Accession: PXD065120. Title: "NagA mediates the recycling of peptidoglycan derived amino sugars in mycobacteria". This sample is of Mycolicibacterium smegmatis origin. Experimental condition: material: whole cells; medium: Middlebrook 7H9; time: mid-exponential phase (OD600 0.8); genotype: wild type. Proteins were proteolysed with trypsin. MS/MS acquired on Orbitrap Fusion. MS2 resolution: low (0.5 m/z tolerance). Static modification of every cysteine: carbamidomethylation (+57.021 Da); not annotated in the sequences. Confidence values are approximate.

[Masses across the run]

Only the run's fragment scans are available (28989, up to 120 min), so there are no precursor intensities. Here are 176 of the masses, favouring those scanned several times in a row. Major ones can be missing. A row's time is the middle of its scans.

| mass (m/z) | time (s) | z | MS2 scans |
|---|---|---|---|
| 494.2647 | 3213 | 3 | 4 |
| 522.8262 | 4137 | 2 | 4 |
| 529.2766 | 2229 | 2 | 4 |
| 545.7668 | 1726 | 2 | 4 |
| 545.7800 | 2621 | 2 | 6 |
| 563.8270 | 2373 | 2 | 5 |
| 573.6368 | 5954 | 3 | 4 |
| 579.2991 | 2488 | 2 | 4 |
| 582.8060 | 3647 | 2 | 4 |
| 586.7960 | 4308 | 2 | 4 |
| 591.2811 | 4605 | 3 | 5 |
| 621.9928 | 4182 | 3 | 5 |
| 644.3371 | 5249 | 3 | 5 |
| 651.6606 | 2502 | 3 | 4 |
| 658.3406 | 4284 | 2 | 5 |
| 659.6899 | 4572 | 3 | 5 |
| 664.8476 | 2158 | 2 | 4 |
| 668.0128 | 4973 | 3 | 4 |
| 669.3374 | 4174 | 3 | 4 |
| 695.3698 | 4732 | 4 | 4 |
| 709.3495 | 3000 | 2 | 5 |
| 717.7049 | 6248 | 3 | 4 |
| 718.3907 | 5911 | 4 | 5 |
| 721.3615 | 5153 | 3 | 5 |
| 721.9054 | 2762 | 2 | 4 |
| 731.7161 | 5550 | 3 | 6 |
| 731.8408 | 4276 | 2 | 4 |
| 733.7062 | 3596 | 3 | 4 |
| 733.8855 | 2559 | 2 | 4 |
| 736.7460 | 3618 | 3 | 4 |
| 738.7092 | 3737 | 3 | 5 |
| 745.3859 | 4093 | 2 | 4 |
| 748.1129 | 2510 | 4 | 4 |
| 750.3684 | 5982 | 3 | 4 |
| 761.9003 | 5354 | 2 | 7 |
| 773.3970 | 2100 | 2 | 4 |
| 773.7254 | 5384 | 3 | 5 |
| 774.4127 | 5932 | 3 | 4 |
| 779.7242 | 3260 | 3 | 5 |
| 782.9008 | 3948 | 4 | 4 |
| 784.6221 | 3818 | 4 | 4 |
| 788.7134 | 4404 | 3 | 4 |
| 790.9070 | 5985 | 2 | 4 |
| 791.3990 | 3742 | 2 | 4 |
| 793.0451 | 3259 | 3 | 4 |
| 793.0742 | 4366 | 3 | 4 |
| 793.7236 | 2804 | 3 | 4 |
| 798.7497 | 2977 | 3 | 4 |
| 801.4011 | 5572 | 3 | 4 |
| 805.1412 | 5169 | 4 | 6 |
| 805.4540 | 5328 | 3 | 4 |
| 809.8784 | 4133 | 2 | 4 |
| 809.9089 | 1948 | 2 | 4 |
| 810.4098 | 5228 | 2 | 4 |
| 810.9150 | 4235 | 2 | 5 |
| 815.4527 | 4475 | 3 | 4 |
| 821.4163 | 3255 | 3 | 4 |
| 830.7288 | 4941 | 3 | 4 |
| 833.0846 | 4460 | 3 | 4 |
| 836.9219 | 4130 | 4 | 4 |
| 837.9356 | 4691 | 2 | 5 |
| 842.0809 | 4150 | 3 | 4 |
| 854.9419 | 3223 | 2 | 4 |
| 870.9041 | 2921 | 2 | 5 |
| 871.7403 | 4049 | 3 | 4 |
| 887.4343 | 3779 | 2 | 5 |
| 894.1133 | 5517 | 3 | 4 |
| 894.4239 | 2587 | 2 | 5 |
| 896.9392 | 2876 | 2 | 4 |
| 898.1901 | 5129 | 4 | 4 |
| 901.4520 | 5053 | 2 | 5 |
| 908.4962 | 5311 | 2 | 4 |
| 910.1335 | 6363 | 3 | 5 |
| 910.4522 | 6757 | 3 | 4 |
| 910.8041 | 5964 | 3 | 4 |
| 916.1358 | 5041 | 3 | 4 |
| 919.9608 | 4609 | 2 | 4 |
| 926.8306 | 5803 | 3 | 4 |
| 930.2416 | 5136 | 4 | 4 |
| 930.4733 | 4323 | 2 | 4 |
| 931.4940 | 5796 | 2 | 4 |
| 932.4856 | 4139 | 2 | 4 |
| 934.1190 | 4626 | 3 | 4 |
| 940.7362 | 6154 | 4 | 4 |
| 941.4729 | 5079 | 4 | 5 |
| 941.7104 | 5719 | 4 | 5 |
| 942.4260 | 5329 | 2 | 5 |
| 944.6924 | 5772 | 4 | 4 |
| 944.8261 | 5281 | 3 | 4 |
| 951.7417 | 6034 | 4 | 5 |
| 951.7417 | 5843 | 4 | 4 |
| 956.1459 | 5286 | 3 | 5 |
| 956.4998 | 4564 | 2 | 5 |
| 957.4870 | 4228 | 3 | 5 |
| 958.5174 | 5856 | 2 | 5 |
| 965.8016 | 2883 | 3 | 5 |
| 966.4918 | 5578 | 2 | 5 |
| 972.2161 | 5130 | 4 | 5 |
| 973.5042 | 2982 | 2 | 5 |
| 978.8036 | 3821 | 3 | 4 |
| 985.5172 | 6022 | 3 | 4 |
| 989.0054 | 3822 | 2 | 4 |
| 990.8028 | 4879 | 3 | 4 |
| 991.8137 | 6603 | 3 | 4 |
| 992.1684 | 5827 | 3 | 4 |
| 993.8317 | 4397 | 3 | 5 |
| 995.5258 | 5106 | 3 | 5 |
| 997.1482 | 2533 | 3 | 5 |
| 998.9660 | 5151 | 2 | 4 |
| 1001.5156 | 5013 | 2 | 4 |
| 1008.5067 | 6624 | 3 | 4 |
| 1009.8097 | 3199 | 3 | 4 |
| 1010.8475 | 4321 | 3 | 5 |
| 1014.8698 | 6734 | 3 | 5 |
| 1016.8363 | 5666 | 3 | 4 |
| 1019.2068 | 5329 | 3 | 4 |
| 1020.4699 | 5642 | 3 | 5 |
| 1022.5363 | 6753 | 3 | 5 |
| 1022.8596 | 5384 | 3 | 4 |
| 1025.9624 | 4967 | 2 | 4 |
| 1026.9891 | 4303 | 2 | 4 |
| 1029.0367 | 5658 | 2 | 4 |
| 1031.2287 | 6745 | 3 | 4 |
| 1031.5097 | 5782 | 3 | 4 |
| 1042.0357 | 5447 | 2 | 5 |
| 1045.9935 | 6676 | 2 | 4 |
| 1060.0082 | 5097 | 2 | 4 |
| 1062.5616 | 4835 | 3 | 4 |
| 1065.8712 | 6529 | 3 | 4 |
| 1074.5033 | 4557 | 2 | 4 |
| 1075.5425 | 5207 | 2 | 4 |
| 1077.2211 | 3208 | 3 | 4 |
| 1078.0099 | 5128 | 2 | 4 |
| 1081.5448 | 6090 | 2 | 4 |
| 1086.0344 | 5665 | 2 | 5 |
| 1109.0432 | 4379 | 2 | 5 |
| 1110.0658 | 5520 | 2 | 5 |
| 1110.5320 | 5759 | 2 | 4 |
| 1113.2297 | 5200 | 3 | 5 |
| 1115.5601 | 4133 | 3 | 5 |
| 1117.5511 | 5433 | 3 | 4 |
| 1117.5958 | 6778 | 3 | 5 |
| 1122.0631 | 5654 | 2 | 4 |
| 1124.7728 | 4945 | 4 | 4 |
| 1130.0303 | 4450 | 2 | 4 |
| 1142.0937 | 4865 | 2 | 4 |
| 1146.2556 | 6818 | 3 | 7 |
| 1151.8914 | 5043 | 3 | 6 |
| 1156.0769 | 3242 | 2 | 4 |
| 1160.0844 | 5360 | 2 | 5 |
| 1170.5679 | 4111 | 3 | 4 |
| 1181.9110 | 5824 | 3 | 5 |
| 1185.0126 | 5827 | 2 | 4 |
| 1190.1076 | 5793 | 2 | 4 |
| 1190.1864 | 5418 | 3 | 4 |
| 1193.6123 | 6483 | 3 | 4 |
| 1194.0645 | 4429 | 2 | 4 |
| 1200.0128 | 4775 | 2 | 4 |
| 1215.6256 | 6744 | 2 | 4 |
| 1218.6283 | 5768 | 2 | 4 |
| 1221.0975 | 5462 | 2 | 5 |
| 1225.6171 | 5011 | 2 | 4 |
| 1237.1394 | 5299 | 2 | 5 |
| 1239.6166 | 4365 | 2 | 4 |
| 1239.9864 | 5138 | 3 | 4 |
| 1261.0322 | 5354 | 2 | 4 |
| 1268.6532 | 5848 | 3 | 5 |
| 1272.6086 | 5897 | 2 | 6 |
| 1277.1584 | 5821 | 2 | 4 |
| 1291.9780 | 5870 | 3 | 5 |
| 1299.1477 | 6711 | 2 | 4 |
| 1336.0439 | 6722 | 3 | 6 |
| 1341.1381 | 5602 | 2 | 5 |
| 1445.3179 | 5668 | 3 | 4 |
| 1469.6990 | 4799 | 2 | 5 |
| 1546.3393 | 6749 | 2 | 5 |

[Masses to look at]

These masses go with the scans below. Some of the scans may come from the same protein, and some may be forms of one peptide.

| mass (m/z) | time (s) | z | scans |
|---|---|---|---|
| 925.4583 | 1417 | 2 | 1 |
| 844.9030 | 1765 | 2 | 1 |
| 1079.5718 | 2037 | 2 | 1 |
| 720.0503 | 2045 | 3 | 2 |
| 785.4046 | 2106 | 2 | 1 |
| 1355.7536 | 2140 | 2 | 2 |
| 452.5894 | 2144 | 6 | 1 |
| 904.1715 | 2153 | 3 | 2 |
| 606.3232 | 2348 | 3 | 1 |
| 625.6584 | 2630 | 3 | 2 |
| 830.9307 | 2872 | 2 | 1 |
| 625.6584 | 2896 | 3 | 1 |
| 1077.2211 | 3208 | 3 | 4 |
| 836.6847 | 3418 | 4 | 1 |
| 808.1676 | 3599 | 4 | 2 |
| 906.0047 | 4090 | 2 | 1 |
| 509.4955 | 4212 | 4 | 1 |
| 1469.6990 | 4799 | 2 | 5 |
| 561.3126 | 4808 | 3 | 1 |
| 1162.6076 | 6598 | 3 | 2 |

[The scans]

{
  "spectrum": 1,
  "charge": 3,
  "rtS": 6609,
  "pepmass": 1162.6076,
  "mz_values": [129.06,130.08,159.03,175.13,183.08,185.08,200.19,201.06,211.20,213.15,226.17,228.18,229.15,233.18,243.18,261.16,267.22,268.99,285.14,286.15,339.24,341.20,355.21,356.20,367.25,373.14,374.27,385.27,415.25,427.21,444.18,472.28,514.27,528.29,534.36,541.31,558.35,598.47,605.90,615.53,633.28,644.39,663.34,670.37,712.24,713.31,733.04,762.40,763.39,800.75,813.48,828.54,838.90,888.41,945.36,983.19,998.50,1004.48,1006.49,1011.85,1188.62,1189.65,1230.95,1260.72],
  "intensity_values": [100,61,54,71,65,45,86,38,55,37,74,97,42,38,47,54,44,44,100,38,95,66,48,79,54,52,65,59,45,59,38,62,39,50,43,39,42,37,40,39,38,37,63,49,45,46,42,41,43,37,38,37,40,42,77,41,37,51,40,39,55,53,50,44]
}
Peak identities:
m/z 175.13: y1 +R
m/z 534.36: y4 +MEV
m/z 663.34: y5 +E
m/z 762.40: y6 +V
m/z 1004.48: y8 +EL
m/z 228.18: b2 +QV
m/z 285.14: b3 +G
m/z 644.39: b6 +VPY
m/z 200.19: a2
Match: QVGVPYILVALNKSDAVDDEELIELVEMEVR
Confidence: good
Alternatives: none in contention

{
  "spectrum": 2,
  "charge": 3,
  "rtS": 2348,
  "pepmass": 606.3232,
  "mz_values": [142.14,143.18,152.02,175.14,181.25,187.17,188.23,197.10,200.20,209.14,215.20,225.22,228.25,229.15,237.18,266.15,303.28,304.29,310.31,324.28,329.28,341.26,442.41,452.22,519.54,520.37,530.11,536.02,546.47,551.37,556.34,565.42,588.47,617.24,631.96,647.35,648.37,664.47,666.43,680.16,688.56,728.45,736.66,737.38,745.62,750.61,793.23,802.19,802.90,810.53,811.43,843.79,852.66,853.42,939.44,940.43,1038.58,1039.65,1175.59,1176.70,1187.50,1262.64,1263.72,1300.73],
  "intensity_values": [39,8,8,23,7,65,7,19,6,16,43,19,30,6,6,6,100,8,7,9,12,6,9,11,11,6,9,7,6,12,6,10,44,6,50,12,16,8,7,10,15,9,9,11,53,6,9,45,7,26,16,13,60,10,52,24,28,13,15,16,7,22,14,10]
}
Peak identities:
m/z 175.14: y1 +R
m/z 303.28: y2 +K
m/z 647.35: y5 +QTD
m/z 324.28: y5^2+
m/z 810.53: y6 +Y
m/z 939.44: y7 +E
m/z 1038.58: y8 +V
m/z 1175.59: y9 +H
m/z 588.47: y9^2+
m/z 1262.64: y10 +S
m/z 631.96: y10^2+
m/z 688.56: y11^2+ +I
m/z 745.62: y12^2+ +N
m/z 802.19: y13^2+ +I
m/z 852.66: y14^2+ +T
m/z 215.20: b2 +IT
m/z 442.41: b4 +IN
m/z 197.10: b2-18
m/z 310.31: b3-18
m/z 187.17: a2
m/z 811.43: y6 13C
m/z 940.43: y7 13C
m/z 1039.65: y8 13C
m/z 1263.72: y10 13C
Match: ITINISHVEYQTDKR
Confidence: firm
Alternatives: none in contention

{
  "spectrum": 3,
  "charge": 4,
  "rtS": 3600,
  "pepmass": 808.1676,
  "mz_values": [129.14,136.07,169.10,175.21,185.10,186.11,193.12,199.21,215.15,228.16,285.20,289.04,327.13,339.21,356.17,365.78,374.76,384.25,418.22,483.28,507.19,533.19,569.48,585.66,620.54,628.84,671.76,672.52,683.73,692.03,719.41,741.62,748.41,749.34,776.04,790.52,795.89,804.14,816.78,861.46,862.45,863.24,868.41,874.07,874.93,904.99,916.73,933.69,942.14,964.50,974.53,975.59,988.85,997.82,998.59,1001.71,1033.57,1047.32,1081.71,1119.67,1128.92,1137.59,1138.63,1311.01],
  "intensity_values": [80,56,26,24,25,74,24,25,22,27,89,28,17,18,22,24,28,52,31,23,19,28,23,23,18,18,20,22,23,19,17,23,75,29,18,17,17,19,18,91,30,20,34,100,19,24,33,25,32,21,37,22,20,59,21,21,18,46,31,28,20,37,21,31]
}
Peak identities:
m/z 175.21: y1 +R
m/z 289.04: y3 +GG
m/z 418.22: y4 +E
m/z 533.19: y5 +D
m/z 748.41: y7 +SK
m/z 861.46: y8 +L
m/z 974.53: y9 +I
m/z 1137.59: y10 +Y
m/z 569.48: y10^2+
m/z 776.04: y14^2+
m/z 964.50: y17^2+ +TEF
m/z 1081.71: y19^2+ +PH
m/z 874.07: y24^3+
m/z 916.73: y25^3+ +K
m/z 186.11: b2 +GQ
m/z 285.20: b3 +V
m/z 384.25: b4 +V
m/z 483.28: b5 +V
m/z 933.69: b18^2+
m/z 997.82: b19^2+ +Q
m/z 1047.32: b20^2+ +V
m/z 1128.92: b21^2+ +Y
m/z 790.52: b22^3+ +I
m/z 215.15: y2-17
m/z 169.10: b2-17
m/z 904.99: b17^2+ or y16-18^2+
m/z 1119.67: b21-18^2+ or y10-18
m/z 136.07: immonium Y
m/z 749.34: y7 13C
m/z 862.45: y8 13C
m/z 975.59: y9 13C
m/z 1138.63: y10 13C
Match: GQVVVKPGTTTPHTEFEGQVYILSKDEGGR
Confidence: firm
Alternatives: none in contention

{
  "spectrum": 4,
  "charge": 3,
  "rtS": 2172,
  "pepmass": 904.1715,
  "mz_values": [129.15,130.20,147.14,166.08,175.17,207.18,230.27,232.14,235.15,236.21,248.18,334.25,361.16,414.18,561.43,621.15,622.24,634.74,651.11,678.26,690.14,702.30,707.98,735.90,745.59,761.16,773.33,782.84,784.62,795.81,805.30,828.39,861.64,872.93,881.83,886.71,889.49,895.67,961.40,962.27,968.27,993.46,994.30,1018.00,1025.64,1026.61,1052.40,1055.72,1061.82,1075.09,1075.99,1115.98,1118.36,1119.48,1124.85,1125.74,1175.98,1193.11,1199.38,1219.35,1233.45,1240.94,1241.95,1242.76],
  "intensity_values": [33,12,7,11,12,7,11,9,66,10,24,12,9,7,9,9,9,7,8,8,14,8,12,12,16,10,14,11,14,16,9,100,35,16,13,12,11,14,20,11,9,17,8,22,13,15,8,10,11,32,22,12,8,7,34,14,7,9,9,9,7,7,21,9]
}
Peak identities:
m/z 147.14: y1 +K
m/z 248.18: y2 +T
m/z 361.16: y3 +I
m/z 622.24: y18^3+
m/z 961.40: y19^2+ +G
m/z 1018.00: y20^2+ +I
m/z 1075.09: y21^2+ +N
m/z 1193.11: y23^2+ +HV
m/z 678.26: b13^2+
m/z 1175.98: b23^2+
m/z 129.15: y1-18
m/z 414.18: y4-18
m/z 230.27: b2 or y2-18
Match: TKPHVNIGTIGHVDHGKTTLTAAITK
Confidence: firm
Alternatives: none in contention

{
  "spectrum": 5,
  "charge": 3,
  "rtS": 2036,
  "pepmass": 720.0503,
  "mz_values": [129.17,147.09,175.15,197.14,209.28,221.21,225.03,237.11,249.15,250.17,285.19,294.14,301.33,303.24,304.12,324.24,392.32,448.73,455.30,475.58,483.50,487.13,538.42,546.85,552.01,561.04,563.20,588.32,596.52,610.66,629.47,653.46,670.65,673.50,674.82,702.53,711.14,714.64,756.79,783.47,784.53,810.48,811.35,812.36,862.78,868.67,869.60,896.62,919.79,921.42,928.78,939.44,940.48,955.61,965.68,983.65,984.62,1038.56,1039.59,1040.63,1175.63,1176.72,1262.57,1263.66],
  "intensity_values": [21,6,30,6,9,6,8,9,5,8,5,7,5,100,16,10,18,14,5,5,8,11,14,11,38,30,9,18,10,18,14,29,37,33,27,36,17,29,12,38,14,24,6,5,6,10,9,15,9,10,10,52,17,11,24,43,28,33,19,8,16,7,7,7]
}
Compared with scan 2, the neutral mass is about 341.18 Da heavier. The peaks in common include scan 2's y1, y2, y6, y7, y8, y9, y9^2+ and y10. Shifted by that mass: scan 2's b4 to 783.47 (b7 here).
Peak identities:
m/z 175.15: y1 +R
m/z 303.24: y2 +K
m/z 810.48: y6
m/z 939.44: y7 +E
m/z 1038.56: y8 +V
m/z 1175.63: y9 +H
m/z 588.32: y9^2+
m/z 1262.57: y10 +S
m/z 455.30: b4
m/z 783.47: b7 +TIN
m/z 392.32: b7^2+
m/z 896.62: b8 +I
m/z 448.73: b8^2+
m/z 561.04: b10^2+ +SH
m/z 610.66: b11^2+ +V
m/z 674.82: b12^2+ +E
m/z 756.79: b13^2+ +Y
m/z 921.42: y7-18
m/z 538.42: b5-18
m/z 483.50: b9-18^2+
m/z 552.01: b10-18^2+
m/z 324.24: b3-18 or y5^2+
m/z 928.78: b16^2+ or y16-18^2+
m/z 983.65: b9 or b17-18^2+
m/z 784.53: b7 13C
m/z 811.35: y6 13C
m/z 940.48: y7 13C
m/z 1039.59: y8 13C
m/z 1176.72: y9 13C
m/z 1263.66: y10 13C
Match: QRGITINISHVEYQTDKR
Confidence: firm
Alternatives: none in contention

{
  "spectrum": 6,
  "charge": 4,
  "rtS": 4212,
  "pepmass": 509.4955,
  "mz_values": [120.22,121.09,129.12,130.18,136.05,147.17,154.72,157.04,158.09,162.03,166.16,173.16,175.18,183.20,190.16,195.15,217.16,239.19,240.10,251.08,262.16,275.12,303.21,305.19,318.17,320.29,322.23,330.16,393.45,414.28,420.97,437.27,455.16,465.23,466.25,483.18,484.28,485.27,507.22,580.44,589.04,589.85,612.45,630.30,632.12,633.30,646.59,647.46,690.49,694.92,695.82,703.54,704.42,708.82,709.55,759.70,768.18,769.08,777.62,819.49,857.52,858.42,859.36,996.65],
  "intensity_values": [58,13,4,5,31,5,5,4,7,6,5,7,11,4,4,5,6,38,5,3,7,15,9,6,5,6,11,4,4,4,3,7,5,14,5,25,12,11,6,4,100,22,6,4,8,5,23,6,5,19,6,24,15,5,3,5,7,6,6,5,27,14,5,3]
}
Peak identities:
m/z 175.18: y1 +R
m/z 322.23: y2 +F
m/z 485.27: y3 +Y
m/z 507.22: y7^2+
m/z 589.04: y8^2+ +Y
m/z 646.59: y9^2+ +N[Deamidated]
m/z 703.54: y10^2+ +N
m/z 239.19: b2 +HT
m/z 483.18: b4 +PF
m/z 630.30: b5 +F
m/z 158.09: y1-17
m/z 305.19: y2-17
m/z 318.17: b3-18
m/z 465.23: b4-18
m/z 857.52: y6 or b13^2+
m/z 120.22: immonium F
m/z 136.05: immonium Y
m/z 466.25: b4-18 13C
Match: HTPFFNN[Deamidated]YRPQFYFR
Confidence: good
Alternatives: none in contention

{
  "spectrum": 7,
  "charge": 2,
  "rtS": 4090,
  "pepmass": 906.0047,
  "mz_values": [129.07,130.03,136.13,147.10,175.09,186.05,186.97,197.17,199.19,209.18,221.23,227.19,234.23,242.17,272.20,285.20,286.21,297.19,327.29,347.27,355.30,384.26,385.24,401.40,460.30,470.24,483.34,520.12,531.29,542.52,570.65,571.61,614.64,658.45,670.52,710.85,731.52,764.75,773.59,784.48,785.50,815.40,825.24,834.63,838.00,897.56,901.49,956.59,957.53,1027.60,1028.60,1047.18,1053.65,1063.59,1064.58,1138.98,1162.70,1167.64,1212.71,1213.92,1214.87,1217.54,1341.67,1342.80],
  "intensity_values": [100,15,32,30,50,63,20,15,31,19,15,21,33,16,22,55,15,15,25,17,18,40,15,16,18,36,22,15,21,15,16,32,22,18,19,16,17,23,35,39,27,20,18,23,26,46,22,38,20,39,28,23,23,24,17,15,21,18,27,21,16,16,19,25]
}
Peak identities:
m/z 175.09: y1 +R
m/z 401.40: y3 +LL
m/z 571.61: y5 +GL
m/z 670.52: y6 +V
m/z 956.59: y9 +GDN
m/z 1027.60: y10 +A
m/z 1212.71: y12 +GQ
m/z 1341.67: y13 +Q[Deamidated]
m/z 242.17: b2 +KL
m/z 355.30: b3 +L
m/z 470.24: b4 +D
m/z 327.29: a3
m/z 784.48: b7 or y7
m/z 957.53: y9 13C
m/z 1028.60: y10 13C
Match: KLLDQ[Deamidated]GQAGDNVGLLLR
Confidence: fair
Alternatives: KLLDQGQ[Deamidated]AGDNVGLLLR, speculative
The doubt is over which residue is modified.

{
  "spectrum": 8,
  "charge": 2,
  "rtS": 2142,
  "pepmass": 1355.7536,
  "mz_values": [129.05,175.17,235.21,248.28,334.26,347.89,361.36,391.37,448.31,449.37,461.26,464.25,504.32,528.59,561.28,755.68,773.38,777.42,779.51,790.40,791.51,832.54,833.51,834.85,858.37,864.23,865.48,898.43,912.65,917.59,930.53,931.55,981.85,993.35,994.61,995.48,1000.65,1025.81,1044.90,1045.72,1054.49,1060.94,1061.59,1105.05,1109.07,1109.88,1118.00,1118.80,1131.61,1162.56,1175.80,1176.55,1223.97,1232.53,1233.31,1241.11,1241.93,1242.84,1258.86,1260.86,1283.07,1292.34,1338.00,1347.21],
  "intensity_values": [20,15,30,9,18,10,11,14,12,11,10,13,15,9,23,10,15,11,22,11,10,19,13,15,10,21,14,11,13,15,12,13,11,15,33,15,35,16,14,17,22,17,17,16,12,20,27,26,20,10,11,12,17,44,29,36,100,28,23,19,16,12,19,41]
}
Peak identities:
m/z 248.28: y2 +TK
m/z 361.36: y3 +I
m/z 1241.93: y12
m/z 1241.11: y24^2+
m/z 464.25: b4
m/z 790.40: b7 +VNI
m/z 1061.59: b10 +GTI
m/z 930.53: b9-18
m/z 931.55: b9-17
m/z 1232.53: b24^2+ or y24-18^2+
m/z 1347.21: p-18^2+
m/z 1242.84: y12 13C
Match: TKPHVNIGTIGHVDHGKTTLTAAITK
Confidence: good
Alternatives: none in contention

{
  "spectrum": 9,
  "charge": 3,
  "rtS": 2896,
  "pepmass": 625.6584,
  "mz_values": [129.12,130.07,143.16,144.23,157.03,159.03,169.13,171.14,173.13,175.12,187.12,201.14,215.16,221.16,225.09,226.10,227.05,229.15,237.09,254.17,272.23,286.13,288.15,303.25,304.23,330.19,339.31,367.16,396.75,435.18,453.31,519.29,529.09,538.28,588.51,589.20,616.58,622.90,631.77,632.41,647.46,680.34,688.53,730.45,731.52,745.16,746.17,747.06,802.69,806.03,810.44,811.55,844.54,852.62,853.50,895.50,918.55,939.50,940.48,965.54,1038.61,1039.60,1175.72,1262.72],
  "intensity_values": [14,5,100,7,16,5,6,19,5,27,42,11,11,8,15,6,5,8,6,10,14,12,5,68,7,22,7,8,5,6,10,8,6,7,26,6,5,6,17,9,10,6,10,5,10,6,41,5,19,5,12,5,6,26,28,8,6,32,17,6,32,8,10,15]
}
Against scan 2, this peptide measures about 58.01 Da heavier. Recurring here: that scan's y6, y7, y8, y9, y9^2+, y10, y10^2+ and y11^2+.
Peak identities:
m/z 175.12: y1 +R
m/z 303.25: y2 +K
m/z 519.29: y4 +TD
m/z 647.46: y5 +Q
m/z 810.44: y6 +Y
m/z 939.50: y7 +E
m/z 1038.61: y8 +V
m/z 1175.72: y9 +H
m/z 588.51: y9^2+
m/z 1262.72: y10 +S
m/z 631.77: y10^2+
m/z 688.53: y11^2+ +I
m/z 746.17: y12^2+ +N[Deamidated]
m/z 802.69: y13^2+ +I
m/z 171.14: b2 +GI
m/z 272.23: b3 +T
m/z 286.13: y2-17
m/z 622.90: y10-18^2+
m/z 254.17: b3-18
m/z 918.55: b9-18
m/z 143.16: a2
m/z 811.55: y6 13C
m/z 940.48: y7 13C
m/z 1039.60: y8 13C
Match: GITIN[Deamidated]ISHVEYQTDKR
Confidence: good
Alternatives: none in contention

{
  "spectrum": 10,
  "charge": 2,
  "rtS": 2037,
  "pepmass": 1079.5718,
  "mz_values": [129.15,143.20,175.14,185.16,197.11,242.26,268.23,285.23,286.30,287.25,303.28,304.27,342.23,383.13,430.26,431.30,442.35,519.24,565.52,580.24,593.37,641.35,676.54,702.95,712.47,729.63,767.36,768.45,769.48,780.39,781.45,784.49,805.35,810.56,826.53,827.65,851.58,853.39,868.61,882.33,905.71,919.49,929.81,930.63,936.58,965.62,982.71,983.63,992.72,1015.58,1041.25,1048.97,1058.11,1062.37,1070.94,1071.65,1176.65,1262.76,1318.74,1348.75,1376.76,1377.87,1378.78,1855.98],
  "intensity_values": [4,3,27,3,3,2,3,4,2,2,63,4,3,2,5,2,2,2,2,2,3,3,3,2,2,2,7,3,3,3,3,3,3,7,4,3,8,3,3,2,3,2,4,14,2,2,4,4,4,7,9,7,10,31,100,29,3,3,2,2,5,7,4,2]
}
The same neutral mass as scan 5, at another charge and at about the same time. Shared peaks include that scan's y1, y2, y6 and y10.
Peak identities:
m/z 175.14: y1 +R
m/z 303.28: y2 +K
m/z 519.24: y4 +TD
m/z 810.56: y6 +YQ
m/z 1262.76: y10
m/z 1015.58: y17^2+
m/z 342.23: b3 +QRG
m/z 983.63: b9
m/z 1348.75: b12 +HVE
m/z 268.23: b2-17
m/z 965.62: b9-18
m/z 868.61: a8
m/z 1070.94: p-18^2+
Match: QRGITINISHVEYQTDKR
Confidence: firm
Alternatives: none in contention

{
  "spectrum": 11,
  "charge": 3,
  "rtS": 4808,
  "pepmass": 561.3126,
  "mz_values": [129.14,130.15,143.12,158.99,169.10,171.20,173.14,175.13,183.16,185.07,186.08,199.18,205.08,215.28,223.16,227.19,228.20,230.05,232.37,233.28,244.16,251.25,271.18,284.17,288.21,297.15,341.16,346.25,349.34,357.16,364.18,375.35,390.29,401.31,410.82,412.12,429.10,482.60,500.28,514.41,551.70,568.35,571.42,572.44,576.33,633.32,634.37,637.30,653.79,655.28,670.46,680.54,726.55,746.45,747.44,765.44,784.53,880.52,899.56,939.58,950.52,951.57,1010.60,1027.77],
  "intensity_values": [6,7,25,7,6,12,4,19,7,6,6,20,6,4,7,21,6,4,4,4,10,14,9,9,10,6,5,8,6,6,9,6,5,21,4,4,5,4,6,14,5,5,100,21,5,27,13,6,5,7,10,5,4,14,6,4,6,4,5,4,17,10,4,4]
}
Peak identities:
m/z 175.13: y1 +R
m/z 288.21: y2 +L
m/z 401.31: y3 +L
m/z 514.41: y4 +L
m/z 571.42: y5 +G
m/z 670.46: y6 +V
m/z 784.53: y7 +N
m/z 899.56: y8 +D
m/z 227.19: b2 +LL
m/z 655.28: b6
m/z 271.18: y2-17
m/z 939.58: y9-17
m/z 1010.60: y10-17
m/z 637.30: b6-18
m/z 765.44: b8-18
m/z 199.18: a2
m/z 572.44: y5 13C
Match: LLDQGQAGDNVGLLLR
Confidence: firm
Alternatives: none in contention

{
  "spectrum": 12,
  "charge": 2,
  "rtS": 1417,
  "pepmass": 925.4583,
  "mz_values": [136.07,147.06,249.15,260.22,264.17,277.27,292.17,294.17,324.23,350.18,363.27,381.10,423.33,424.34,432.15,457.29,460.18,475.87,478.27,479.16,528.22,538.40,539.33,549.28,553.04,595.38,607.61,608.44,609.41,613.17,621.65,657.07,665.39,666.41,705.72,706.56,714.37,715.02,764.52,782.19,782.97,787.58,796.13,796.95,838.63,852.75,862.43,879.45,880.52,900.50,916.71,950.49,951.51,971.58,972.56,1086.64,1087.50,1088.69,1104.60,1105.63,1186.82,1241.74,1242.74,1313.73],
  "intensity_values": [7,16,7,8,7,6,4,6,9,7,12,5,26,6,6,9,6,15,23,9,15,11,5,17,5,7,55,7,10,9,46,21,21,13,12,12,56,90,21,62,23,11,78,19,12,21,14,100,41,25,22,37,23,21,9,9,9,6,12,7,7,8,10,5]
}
Peak identities:
m/z 147.06: y1 +K
m/z 260.22: y2 +I
m/z 423.33: y3 +Y
m/z 538.40: y4 +D
m/z 609.41: y5 +A
m/z 900.50: y8 +PGH
m/z 971.58: y9 +A
m/z 1086.64: y10 +D
m/z 294.17: b2 +RH
m/z 457.29: b3 +Y
m/z 528.22: b4 +A
m/z 665.39: b5 +H
m/z 764.52: b6 +V
m/z 879.45: b7 +D
m/z 950.49: b8 +A
m/z 475.87: b8^2+
m/z 1104.60: b10 +PG
m/z 553.04: b10^2+
m/z 1241.74: b11 +H
m/z 621.65: b11^2+
m/z 657.07: b12^2+ +A
m/z 714.37: b13^2+ +D
m/z 796.13: b14^2+ +Y
m/z 838.63: y15-18^2+
m/z 277.27: b2-17
m/z 862.43: b7-17
m/z 916.71: p-18^2+
m/z 136.07: immonium Y
m/z 424.34: y3 13C
m/z 539.33: y4 13C
m/z 880.52: b7 13C
m/z 951.51: b8 13C
m/z 972.56: y9 13C
m/z 1105.63: b10 13C
Match: RHYAHVDAPGHADYIK
Confidence: firm
Alternatives: none in contention

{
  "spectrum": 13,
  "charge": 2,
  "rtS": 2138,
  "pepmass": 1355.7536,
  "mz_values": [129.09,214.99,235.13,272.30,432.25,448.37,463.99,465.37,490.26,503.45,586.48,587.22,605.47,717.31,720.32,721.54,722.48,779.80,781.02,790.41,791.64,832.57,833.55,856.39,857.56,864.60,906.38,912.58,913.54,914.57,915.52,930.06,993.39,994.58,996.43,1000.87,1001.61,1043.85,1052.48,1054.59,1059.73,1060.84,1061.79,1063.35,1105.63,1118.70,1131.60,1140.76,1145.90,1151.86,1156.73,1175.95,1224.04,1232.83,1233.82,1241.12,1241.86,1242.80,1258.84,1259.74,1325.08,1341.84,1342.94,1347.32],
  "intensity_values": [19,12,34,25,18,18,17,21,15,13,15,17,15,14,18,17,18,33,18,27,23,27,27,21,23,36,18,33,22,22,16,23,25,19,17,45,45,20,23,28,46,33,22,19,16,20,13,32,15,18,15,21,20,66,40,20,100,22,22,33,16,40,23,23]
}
The same precursor as scan 8 and at about the same time. Shared peaks include that scan's b7, y12 and y24^2+.
Peak identities:
m/z 432.25: y4
m/z 503.45: y5 +A
m/z 717.31: y7 +LT
m/z 1241.86: y12
m/z 1241.12: y24^2+
m/z 790.41: b7
m/z 1118.70: b11
m/z 832.57: b16^2+
m/z 129.09: y1-18
m/z 1242.80: y12 13C
Match: TKPHVNIGTIGHVDHGKTTLTAAITK
Confidence: good
Alternatives: none in contention

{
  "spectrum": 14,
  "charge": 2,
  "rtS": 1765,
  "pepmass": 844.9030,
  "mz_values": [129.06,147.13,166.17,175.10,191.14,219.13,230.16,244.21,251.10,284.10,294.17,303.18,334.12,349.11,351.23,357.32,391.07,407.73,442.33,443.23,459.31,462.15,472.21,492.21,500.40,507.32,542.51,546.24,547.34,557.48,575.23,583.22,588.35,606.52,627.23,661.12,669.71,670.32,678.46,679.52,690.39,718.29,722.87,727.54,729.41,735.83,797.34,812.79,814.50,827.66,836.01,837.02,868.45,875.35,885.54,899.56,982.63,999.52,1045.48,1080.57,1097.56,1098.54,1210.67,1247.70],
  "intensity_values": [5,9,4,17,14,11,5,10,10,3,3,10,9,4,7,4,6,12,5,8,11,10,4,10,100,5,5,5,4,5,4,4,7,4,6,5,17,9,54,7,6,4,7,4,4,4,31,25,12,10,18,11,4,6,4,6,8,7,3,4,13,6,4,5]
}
Peak identities:
m/z 175.10: y1 +R
m/z 303.18: y2 +Q
m/z 459.31: y3 +R
m/z 588.35: y4 +E
m/z 814.50: y6 +PE
m/z 885.54: y7 +A
m/z 443.23: y7^2+
m/z 999.52: y8 +N
m/z 500.40: y8^2+
m/z 678.46: y11^2+ +QID
m/z 735.83: y12^2+ +D
m/z 219.13: b2 +AF
m/z 334.12: b3 +D
m/z 462.15: b4 +Q
m/z 575.23: b5 +I
m/z 690.39: b6 +D
m/z 875.35: b8 +NA
m/z 442.33: y3-17
m/z 797.34: y6-17
m/z 868.45: y7-17
m/z 1097.56: y9-17
m/z 1210.67: y10-17
m/z 191.14: a2
m/z 836.01: p-18^2+
m/z 1098.54: y9-17 13C
Match: AFDQIDNAPEERQR
Confidence: firm
Alternatives: none in contention

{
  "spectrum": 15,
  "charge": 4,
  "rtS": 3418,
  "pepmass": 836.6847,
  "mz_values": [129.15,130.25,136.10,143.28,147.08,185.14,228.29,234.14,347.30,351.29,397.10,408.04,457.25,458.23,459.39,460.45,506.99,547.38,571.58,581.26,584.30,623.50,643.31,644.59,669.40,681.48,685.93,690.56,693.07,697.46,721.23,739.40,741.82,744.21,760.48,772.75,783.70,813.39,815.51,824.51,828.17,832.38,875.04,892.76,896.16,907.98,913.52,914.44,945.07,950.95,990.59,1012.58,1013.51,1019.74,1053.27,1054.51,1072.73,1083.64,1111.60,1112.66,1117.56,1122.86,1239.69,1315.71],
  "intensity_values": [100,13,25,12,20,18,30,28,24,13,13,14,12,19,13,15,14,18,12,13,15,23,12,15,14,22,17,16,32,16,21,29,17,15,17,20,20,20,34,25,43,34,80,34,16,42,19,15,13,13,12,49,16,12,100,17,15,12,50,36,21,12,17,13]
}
Peak identities:
m/z 147.08: y1 +K
m/z 234.14: y2 +S
m/z 347.30: y3 +L
m/z 460.45: y4 +I
m/z 623.50: y5 +Y
m/z 824.51: y14^2+
m/z 1053.27: y19^2+
m/z 1117.56: y20^2+ +K
m/z 408.04: b7^2+
m/z 913.52: b8 +V
m/z 457.25: b8^2+
m/z 1012.58: b9 +V
m/z 506.99: b9^2+
m/z 1111.60: b10 +V
m/z 1239.69: b11 +K
m/z 697.46: b13^2+ +PG
m/z 644.59: b18^3+
m/z 721.23: b20^3+ +TE
m/z 813.39: b22^3+ +FE
m/z 907.98: b25^3+ +GQV
m/z 129.15: y1-18
m/z 1083.64: a10
m/z 875.04: y15^2+ or b24^3+
m/z 136.10: immonium Y
m/z 1013.51: b9 13C
m/z 1112.66: b10 13C
Match: EDVERGQVVVKPGTTTPHTEFEGQVYILSK
Confidence: firm
Alternatives: none in contention

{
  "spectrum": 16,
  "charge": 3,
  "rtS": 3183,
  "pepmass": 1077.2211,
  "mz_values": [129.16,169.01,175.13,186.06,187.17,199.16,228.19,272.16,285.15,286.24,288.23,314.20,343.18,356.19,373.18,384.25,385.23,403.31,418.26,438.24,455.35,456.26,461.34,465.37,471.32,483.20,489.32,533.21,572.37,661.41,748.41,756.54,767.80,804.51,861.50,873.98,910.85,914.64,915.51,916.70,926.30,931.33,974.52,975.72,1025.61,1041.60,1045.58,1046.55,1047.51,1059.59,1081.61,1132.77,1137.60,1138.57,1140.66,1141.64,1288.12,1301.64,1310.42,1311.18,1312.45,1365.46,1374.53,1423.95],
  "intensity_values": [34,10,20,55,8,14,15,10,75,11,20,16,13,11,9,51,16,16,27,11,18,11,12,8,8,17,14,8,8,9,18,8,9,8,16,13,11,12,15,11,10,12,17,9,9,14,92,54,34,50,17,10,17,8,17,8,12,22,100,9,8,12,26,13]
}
The same neutral mass as scan 3, in a different charge state, but 7 min earlier. The peaks in common include scan 3's y4, y5, y7, y8, y9, y10, y19^2+ and y24^3+.
Peak identities:
m/z 175.13: y1 +R
m/z 418.26: y4 +EGG
m/z 533.21: y5 +D
m/z 661.41: y6 +K
m/z 748.41: y7 +S
m/z 861.50: y8 +L
m/z 974.52: y9 +I
m/z 1137.60: y10 +Y
m/z 1081.61: y19^2+
m/z 1310.42: y24^2+
m/z 873.98: y24^3+
m/z 1374.53: y25^2+ +K
m/z 1423.95: y26^2+ +V
m/z 186.06: b2 +GQ
m/z 285.15: b3 +V
m/z 384.25: b4 +V
m/z 483.20: b5 +V
m/z 272.16: y3-17
m/z 169.01: b2-17
m/z 465.37: b5-18
m/z 356.19: a4
m/z 455.35: a5
m/z 385.23: b4 13C
m/z 1138.57: y10 13C
Match: GQVVVKPGTTTPHTEFEGQVYILSKDEGGR
Confidence: good
Alternatives: none in contention

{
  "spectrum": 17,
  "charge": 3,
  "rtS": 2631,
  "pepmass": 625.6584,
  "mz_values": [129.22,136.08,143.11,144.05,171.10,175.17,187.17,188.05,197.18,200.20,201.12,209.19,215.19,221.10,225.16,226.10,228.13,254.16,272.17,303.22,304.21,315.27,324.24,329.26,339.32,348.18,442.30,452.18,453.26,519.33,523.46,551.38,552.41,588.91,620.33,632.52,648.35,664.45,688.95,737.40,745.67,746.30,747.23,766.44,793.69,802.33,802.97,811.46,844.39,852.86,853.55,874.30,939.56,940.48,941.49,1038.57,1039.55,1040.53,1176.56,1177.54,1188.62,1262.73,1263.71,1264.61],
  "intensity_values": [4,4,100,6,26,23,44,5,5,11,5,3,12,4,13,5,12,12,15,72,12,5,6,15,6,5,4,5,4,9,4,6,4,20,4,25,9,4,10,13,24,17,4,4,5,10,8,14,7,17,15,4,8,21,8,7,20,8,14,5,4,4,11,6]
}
The same precursor as scan 9, but 4 min earlier. A modification may sit on another residue here, which would move the fragments between the two sites. Shared peaks include scan 9's b2, b3, y1, y2, y4, y9^2+, y11^2+ and y13^2+.
Peak identities:
m/z 175.17: y1 +R
m/z 303.22: y2 +K
m/z 519.33: y4 +TD
m/z 648.35: y5 +Q[Deamidated]
m/z 811.46: y6 +Y
m/z 940.48: y7 +E
m/z 1039.55: y8 +V
m/z 1176.56: y9 +H
m/z 588.91: y9^2+
m/z 1263.71: y10 +S
m/z 632.52: y10^2+
m/z 688.95: y11^2+ +I
m/z 745.67: y12^2+ +N
m/z 802.33: y13^2+ +I
m/z 852.86: y14^2+ +T
m/z 171.10: b2 +GI
m/z 272.17: b3 +T
m/z 254.16: b3-18
m/z 143.11: a2
m/z 136.08: immonium Y
m/z 941.49: y7 13C
m/z 1040.53: y8 13C
m/z 1177.54: y9 13C
m/z 1264.61: y10 13C
Match: GITINISHVEYQ[Deamidated]TDKR
Confidence: firm
Alternatives: none in contention

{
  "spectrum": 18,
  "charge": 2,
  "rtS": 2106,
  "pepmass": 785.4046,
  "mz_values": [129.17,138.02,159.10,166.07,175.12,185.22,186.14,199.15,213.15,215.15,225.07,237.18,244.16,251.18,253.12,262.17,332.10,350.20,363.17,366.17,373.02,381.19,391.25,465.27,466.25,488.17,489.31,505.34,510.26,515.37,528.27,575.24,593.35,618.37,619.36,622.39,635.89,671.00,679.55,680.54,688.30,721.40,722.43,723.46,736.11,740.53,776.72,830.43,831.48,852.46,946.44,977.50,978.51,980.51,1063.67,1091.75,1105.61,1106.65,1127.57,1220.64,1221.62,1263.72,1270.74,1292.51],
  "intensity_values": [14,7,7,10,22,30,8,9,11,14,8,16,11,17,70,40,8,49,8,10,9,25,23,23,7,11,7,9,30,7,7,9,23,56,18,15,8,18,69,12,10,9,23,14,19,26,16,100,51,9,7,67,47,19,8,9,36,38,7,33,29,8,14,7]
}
Peak identities:
m/z 175.12: y1 +R
m/z 262.17: y2 +S
m/z 391.25: y3 +E
m/z 505.34: y4 +N
m/z 618.37: y5 +L
m/z 830.43: y7 +PD
m/z 977.50: y8 +F
m/z 1105.61: y9 +K
m/z 1220.64: y10 +D
m/z 679.55: y11^2+ +H
m/z 736.11: y12^2+ +L
m/z 213.15: b2 +VL
m/z 350.20: b3 +H
m/z 465.27: b4 +D
m/z 593.35: b5 +K
m/z 740.53: b6 +F
m/z 244.16: y2-18
m/z 488.17: y4-17
m/z 332.10: b3-18
m/z 722.43: b6-18
m/z 185.22: a2
m/z 776.72: p-18^2+
m/z 466.25: b4 13C
m/z 619.36: y5 13C
m/z 831.48: y7 13C
m/z 978.51: y8 13C
m/z 1221.62: y10 13C
Match: VLHDKFPDLNESR
Confidence: firm
Alternatives: none in contention

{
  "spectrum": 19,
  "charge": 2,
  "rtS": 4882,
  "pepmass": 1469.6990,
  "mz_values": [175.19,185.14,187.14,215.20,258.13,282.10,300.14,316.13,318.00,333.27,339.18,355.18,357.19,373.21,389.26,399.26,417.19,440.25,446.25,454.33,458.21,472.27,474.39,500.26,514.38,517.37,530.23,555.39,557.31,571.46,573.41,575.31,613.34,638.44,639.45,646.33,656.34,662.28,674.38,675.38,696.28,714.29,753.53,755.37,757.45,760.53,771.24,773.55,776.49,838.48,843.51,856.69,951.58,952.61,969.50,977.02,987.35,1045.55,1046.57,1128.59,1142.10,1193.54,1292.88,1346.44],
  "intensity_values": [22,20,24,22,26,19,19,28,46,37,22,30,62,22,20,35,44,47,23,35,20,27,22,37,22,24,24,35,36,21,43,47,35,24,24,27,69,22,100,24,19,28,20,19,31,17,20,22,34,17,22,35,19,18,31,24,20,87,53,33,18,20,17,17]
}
Peak identities:
m/z 333.27: y3 +SVK
m/z 446.25: y4 +I
m/z 662.28: y6 +TD
m/z 776.49: y7 +N
m/z 1045.55: y10 +PGD
m/z 417.19: b4
m/z 575.31: b6 +TG
m/z 674.38: b7 +V
m/z 773.55: b8 +V
m/z 316.13: y3-17
m/z 185.14: b2-18
m/z 300.14: b3-18
m/z 399.26: b4-18
m/z 500.26: b5-18
m/z 557.31: b6-18
m/z 656.34: b7-18
m/z 755.37: b8-18
m/z 969.50: b10-18
m/z 175.19: a2
m/z 389.26: a4
m/z 646.33: a7
m/z 675.38: b7 13C
m/z 1046.57: y10 13C
Match: TTDVTGVVTLPEGTEM[Oxidation]VM[Oxidation]PGDNTDISVK
Confidence: good
Alternatives: none in contention

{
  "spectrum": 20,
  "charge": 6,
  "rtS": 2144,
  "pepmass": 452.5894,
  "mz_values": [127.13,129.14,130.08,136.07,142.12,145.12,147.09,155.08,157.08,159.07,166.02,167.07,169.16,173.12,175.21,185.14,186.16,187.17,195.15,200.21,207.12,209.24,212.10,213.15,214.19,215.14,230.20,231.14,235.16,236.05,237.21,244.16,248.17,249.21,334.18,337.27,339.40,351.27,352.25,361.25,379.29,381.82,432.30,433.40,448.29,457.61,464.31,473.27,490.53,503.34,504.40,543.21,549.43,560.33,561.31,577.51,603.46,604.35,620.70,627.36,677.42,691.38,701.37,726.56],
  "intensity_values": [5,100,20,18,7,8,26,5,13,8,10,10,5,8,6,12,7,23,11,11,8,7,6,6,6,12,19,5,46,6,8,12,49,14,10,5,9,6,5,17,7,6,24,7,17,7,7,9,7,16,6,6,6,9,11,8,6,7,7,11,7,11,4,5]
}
The same neutral mass as scan 4, at another charge and at about the same time. Recurring here: that scan's y1, y2 and y3.
Peak identities:
m/z 147.09: y1 +K
m/z 248.17: y2 +T
m/z 361.25: y3 +I
m/z 432.30: y4 +A
m/z 503.34: y5 +A
m/z 604.35: y6 +T
m/z 230.20: b2 +TK
m/z 464.31: b4 +PH
m/z 677.42: b6 +VN
m/z 339.40: b6^2+
m/z 129.14: y1-18
m/z 433.40: y4 13C
m/z 504.40: y5 13C
Match: TKPHVNIGTIGHVDHGKTTLTAAITK
Confidence: good
Alternatives: none in contention

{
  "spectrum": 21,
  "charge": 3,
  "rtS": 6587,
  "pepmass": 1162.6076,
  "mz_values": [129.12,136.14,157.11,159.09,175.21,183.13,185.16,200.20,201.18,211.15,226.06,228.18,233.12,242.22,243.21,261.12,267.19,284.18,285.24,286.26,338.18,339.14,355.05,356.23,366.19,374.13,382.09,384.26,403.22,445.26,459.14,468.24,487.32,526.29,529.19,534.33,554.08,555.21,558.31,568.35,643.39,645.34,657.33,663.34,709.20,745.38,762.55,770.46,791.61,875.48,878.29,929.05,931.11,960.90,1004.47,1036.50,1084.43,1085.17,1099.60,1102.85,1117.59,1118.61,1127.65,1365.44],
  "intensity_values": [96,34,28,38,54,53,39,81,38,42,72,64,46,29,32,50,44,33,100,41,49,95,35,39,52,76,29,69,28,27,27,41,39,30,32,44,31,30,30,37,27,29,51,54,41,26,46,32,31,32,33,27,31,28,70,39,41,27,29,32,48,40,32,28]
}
The same precursor as scan 1 and at about the same time. Recurring here: that scan's b2, b3, y1, y4, y5, y6 and y8.
Peak identities:
m/z 175.21: y1 +R
m/z 403.22: y3 +EV
m/z 534.33: y4 +M
m/z 663.34: y5 +E
m/z 762.55: y6 +V
m/z 382.09: y6^2+
m/z 875.48: y7 +L
m/z 1004.47: y8 +E
m/z 1117.59: y9 +I
m/z 1365.44: y24^2+
m/z 228.18: b2 +QV
m/z 285.24: b3 +G
m/z 384.26: b4 +V
m/z 157.11: y1-18
m/z 645.34: y5-18
m/z 1099.60: y9-18
m/z 267.19: b3-18
m/z 200.20: a2
m/z 745.38: y6-17 or y12^2+
m/z 136.14: immonium Y
m/z 1118.61: y9 13C
Match: QVGVPYILVALNKSDAVDDEELIELVEMEVR
Confidence: good
Alternatives: none in contention

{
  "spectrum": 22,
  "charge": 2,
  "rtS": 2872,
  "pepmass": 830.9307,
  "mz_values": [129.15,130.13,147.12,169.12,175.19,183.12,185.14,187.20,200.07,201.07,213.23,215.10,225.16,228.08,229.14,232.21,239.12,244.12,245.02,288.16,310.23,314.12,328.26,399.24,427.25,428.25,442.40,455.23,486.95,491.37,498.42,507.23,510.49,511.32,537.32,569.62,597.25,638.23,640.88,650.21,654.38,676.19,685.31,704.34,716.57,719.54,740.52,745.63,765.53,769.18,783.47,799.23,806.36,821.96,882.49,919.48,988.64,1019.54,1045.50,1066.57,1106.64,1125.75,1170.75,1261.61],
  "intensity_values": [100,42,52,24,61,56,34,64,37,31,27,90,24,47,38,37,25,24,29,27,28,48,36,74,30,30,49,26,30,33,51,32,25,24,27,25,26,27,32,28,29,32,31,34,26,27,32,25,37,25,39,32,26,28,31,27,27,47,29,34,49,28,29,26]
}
Compared with scan 2, the neutral mass is about 156.10 Da lighter. Shared peaks include scan 2's b2 and b4. Moved by the same mass: scan 2's y2 to 147.12 (y1 here), y5 to 491.37 (y4 here), y6 to 654.38 (y5 here), y7 to 783.47 (y6 here), y8 to 882.49 (y7 here).
Peak identities:
m/z 147.12: y1 +K
m/z 491.37: y4 +QTD
m/z 654.38: y5 +Y
m/z 783.47: y6 +E
m/z 882.49: y7 +V
m/z 1019.54: y8 +H
m/z 510.49: y8^2+
m/z 1106.64: y9 +S
m/z 215.10: b2 +IT
m/z 328.26: b3 +I
m/z 442.40: b4 +N
m/z 1170.75: b10
m/z 650.21: b11^2+ +Q
m/z 129.15: y1-18
m/z 244.12: y2-18
m/z 310.23: b3-18
m/z 537.32: b5-18
m/z 187.20: a2
m/z 821.96: p-18^2+
Match: ITINISHVEYQTDK
Confidence: firm
Alternatives: none in contention

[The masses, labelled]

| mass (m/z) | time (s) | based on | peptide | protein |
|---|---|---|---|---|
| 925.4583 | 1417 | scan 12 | RHYAHVDAPGHADYIK | tuf |
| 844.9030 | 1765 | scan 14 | AFDQIDNAPEERQR | tuf |
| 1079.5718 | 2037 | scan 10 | QRGITINISHVEYQTDKR | tuf |
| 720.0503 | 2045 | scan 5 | QRGITINISHVEYQTDKR | tuf |
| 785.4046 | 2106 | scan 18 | VLHDKFPDLNESR | tuf |
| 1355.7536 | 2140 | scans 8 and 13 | TKPHVNIGTIGHVDHGKTTLTAAITK | tuf |
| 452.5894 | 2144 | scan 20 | TKPHVNIGTIGHVDHGKTTLTAAITK | tuf |
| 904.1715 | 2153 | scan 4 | TKPHVNIGTIGHVDHGKTTLTAAITK | tuf |
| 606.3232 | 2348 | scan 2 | ITINISHVEYQTDKR | tuf |
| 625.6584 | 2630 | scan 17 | GITINISHVEYQ[Deamidated]TDKR | tuf |
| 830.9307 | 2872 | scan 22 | ITINISHVEYQTDK | tuf |
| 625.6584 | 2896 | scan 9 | GITIN[Deamidated]ISHVEYQTDKR | tuf |
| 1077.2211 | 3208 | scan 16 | GQVVVKPGTTTPHTEFEGQVYILSKDEGGR | tuf |
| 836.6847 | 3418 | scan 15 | EDVERGQVVVKPGTTTPHTEFEGQVYILSK | tuf |
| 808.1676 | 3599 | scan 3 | GQVVVKPGTTTPHTEFEGQVYILSKDEGGR | tuf |
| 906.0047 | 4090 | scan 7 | KLLDQ[Deamidated]GQAGDNVGLLLR (site uncertain) | tuf |
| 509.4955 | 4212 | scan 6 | HTPFFNN[Deamidated]YRPQFYFR | tuf |
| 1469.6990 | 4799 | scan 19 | TTDVTGVVTLPEGTEM[Oxidation]VM[Oxidation]PGDNTDISVK | tuf |
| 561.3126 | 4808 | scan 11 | LLDQGQAGDNVGLLLR | tuf |
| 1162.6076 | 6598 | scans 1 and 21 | QVGVPYILVALNKSDAVDDEELIELVEMEVR | tuf |

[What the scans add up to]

- Scans 1, 2, 3, 4, 5, 6, 7, 8, 9, 10, 11, 12, 13, 14, 15, 16, 17, 18, 19, 20, 21 and 22: 15 peptides of Elongation factor Tu (tuf, A0QS98). These scans cover residues 9-92, 127-157, 266-282 and 287-364 of its 396 residues.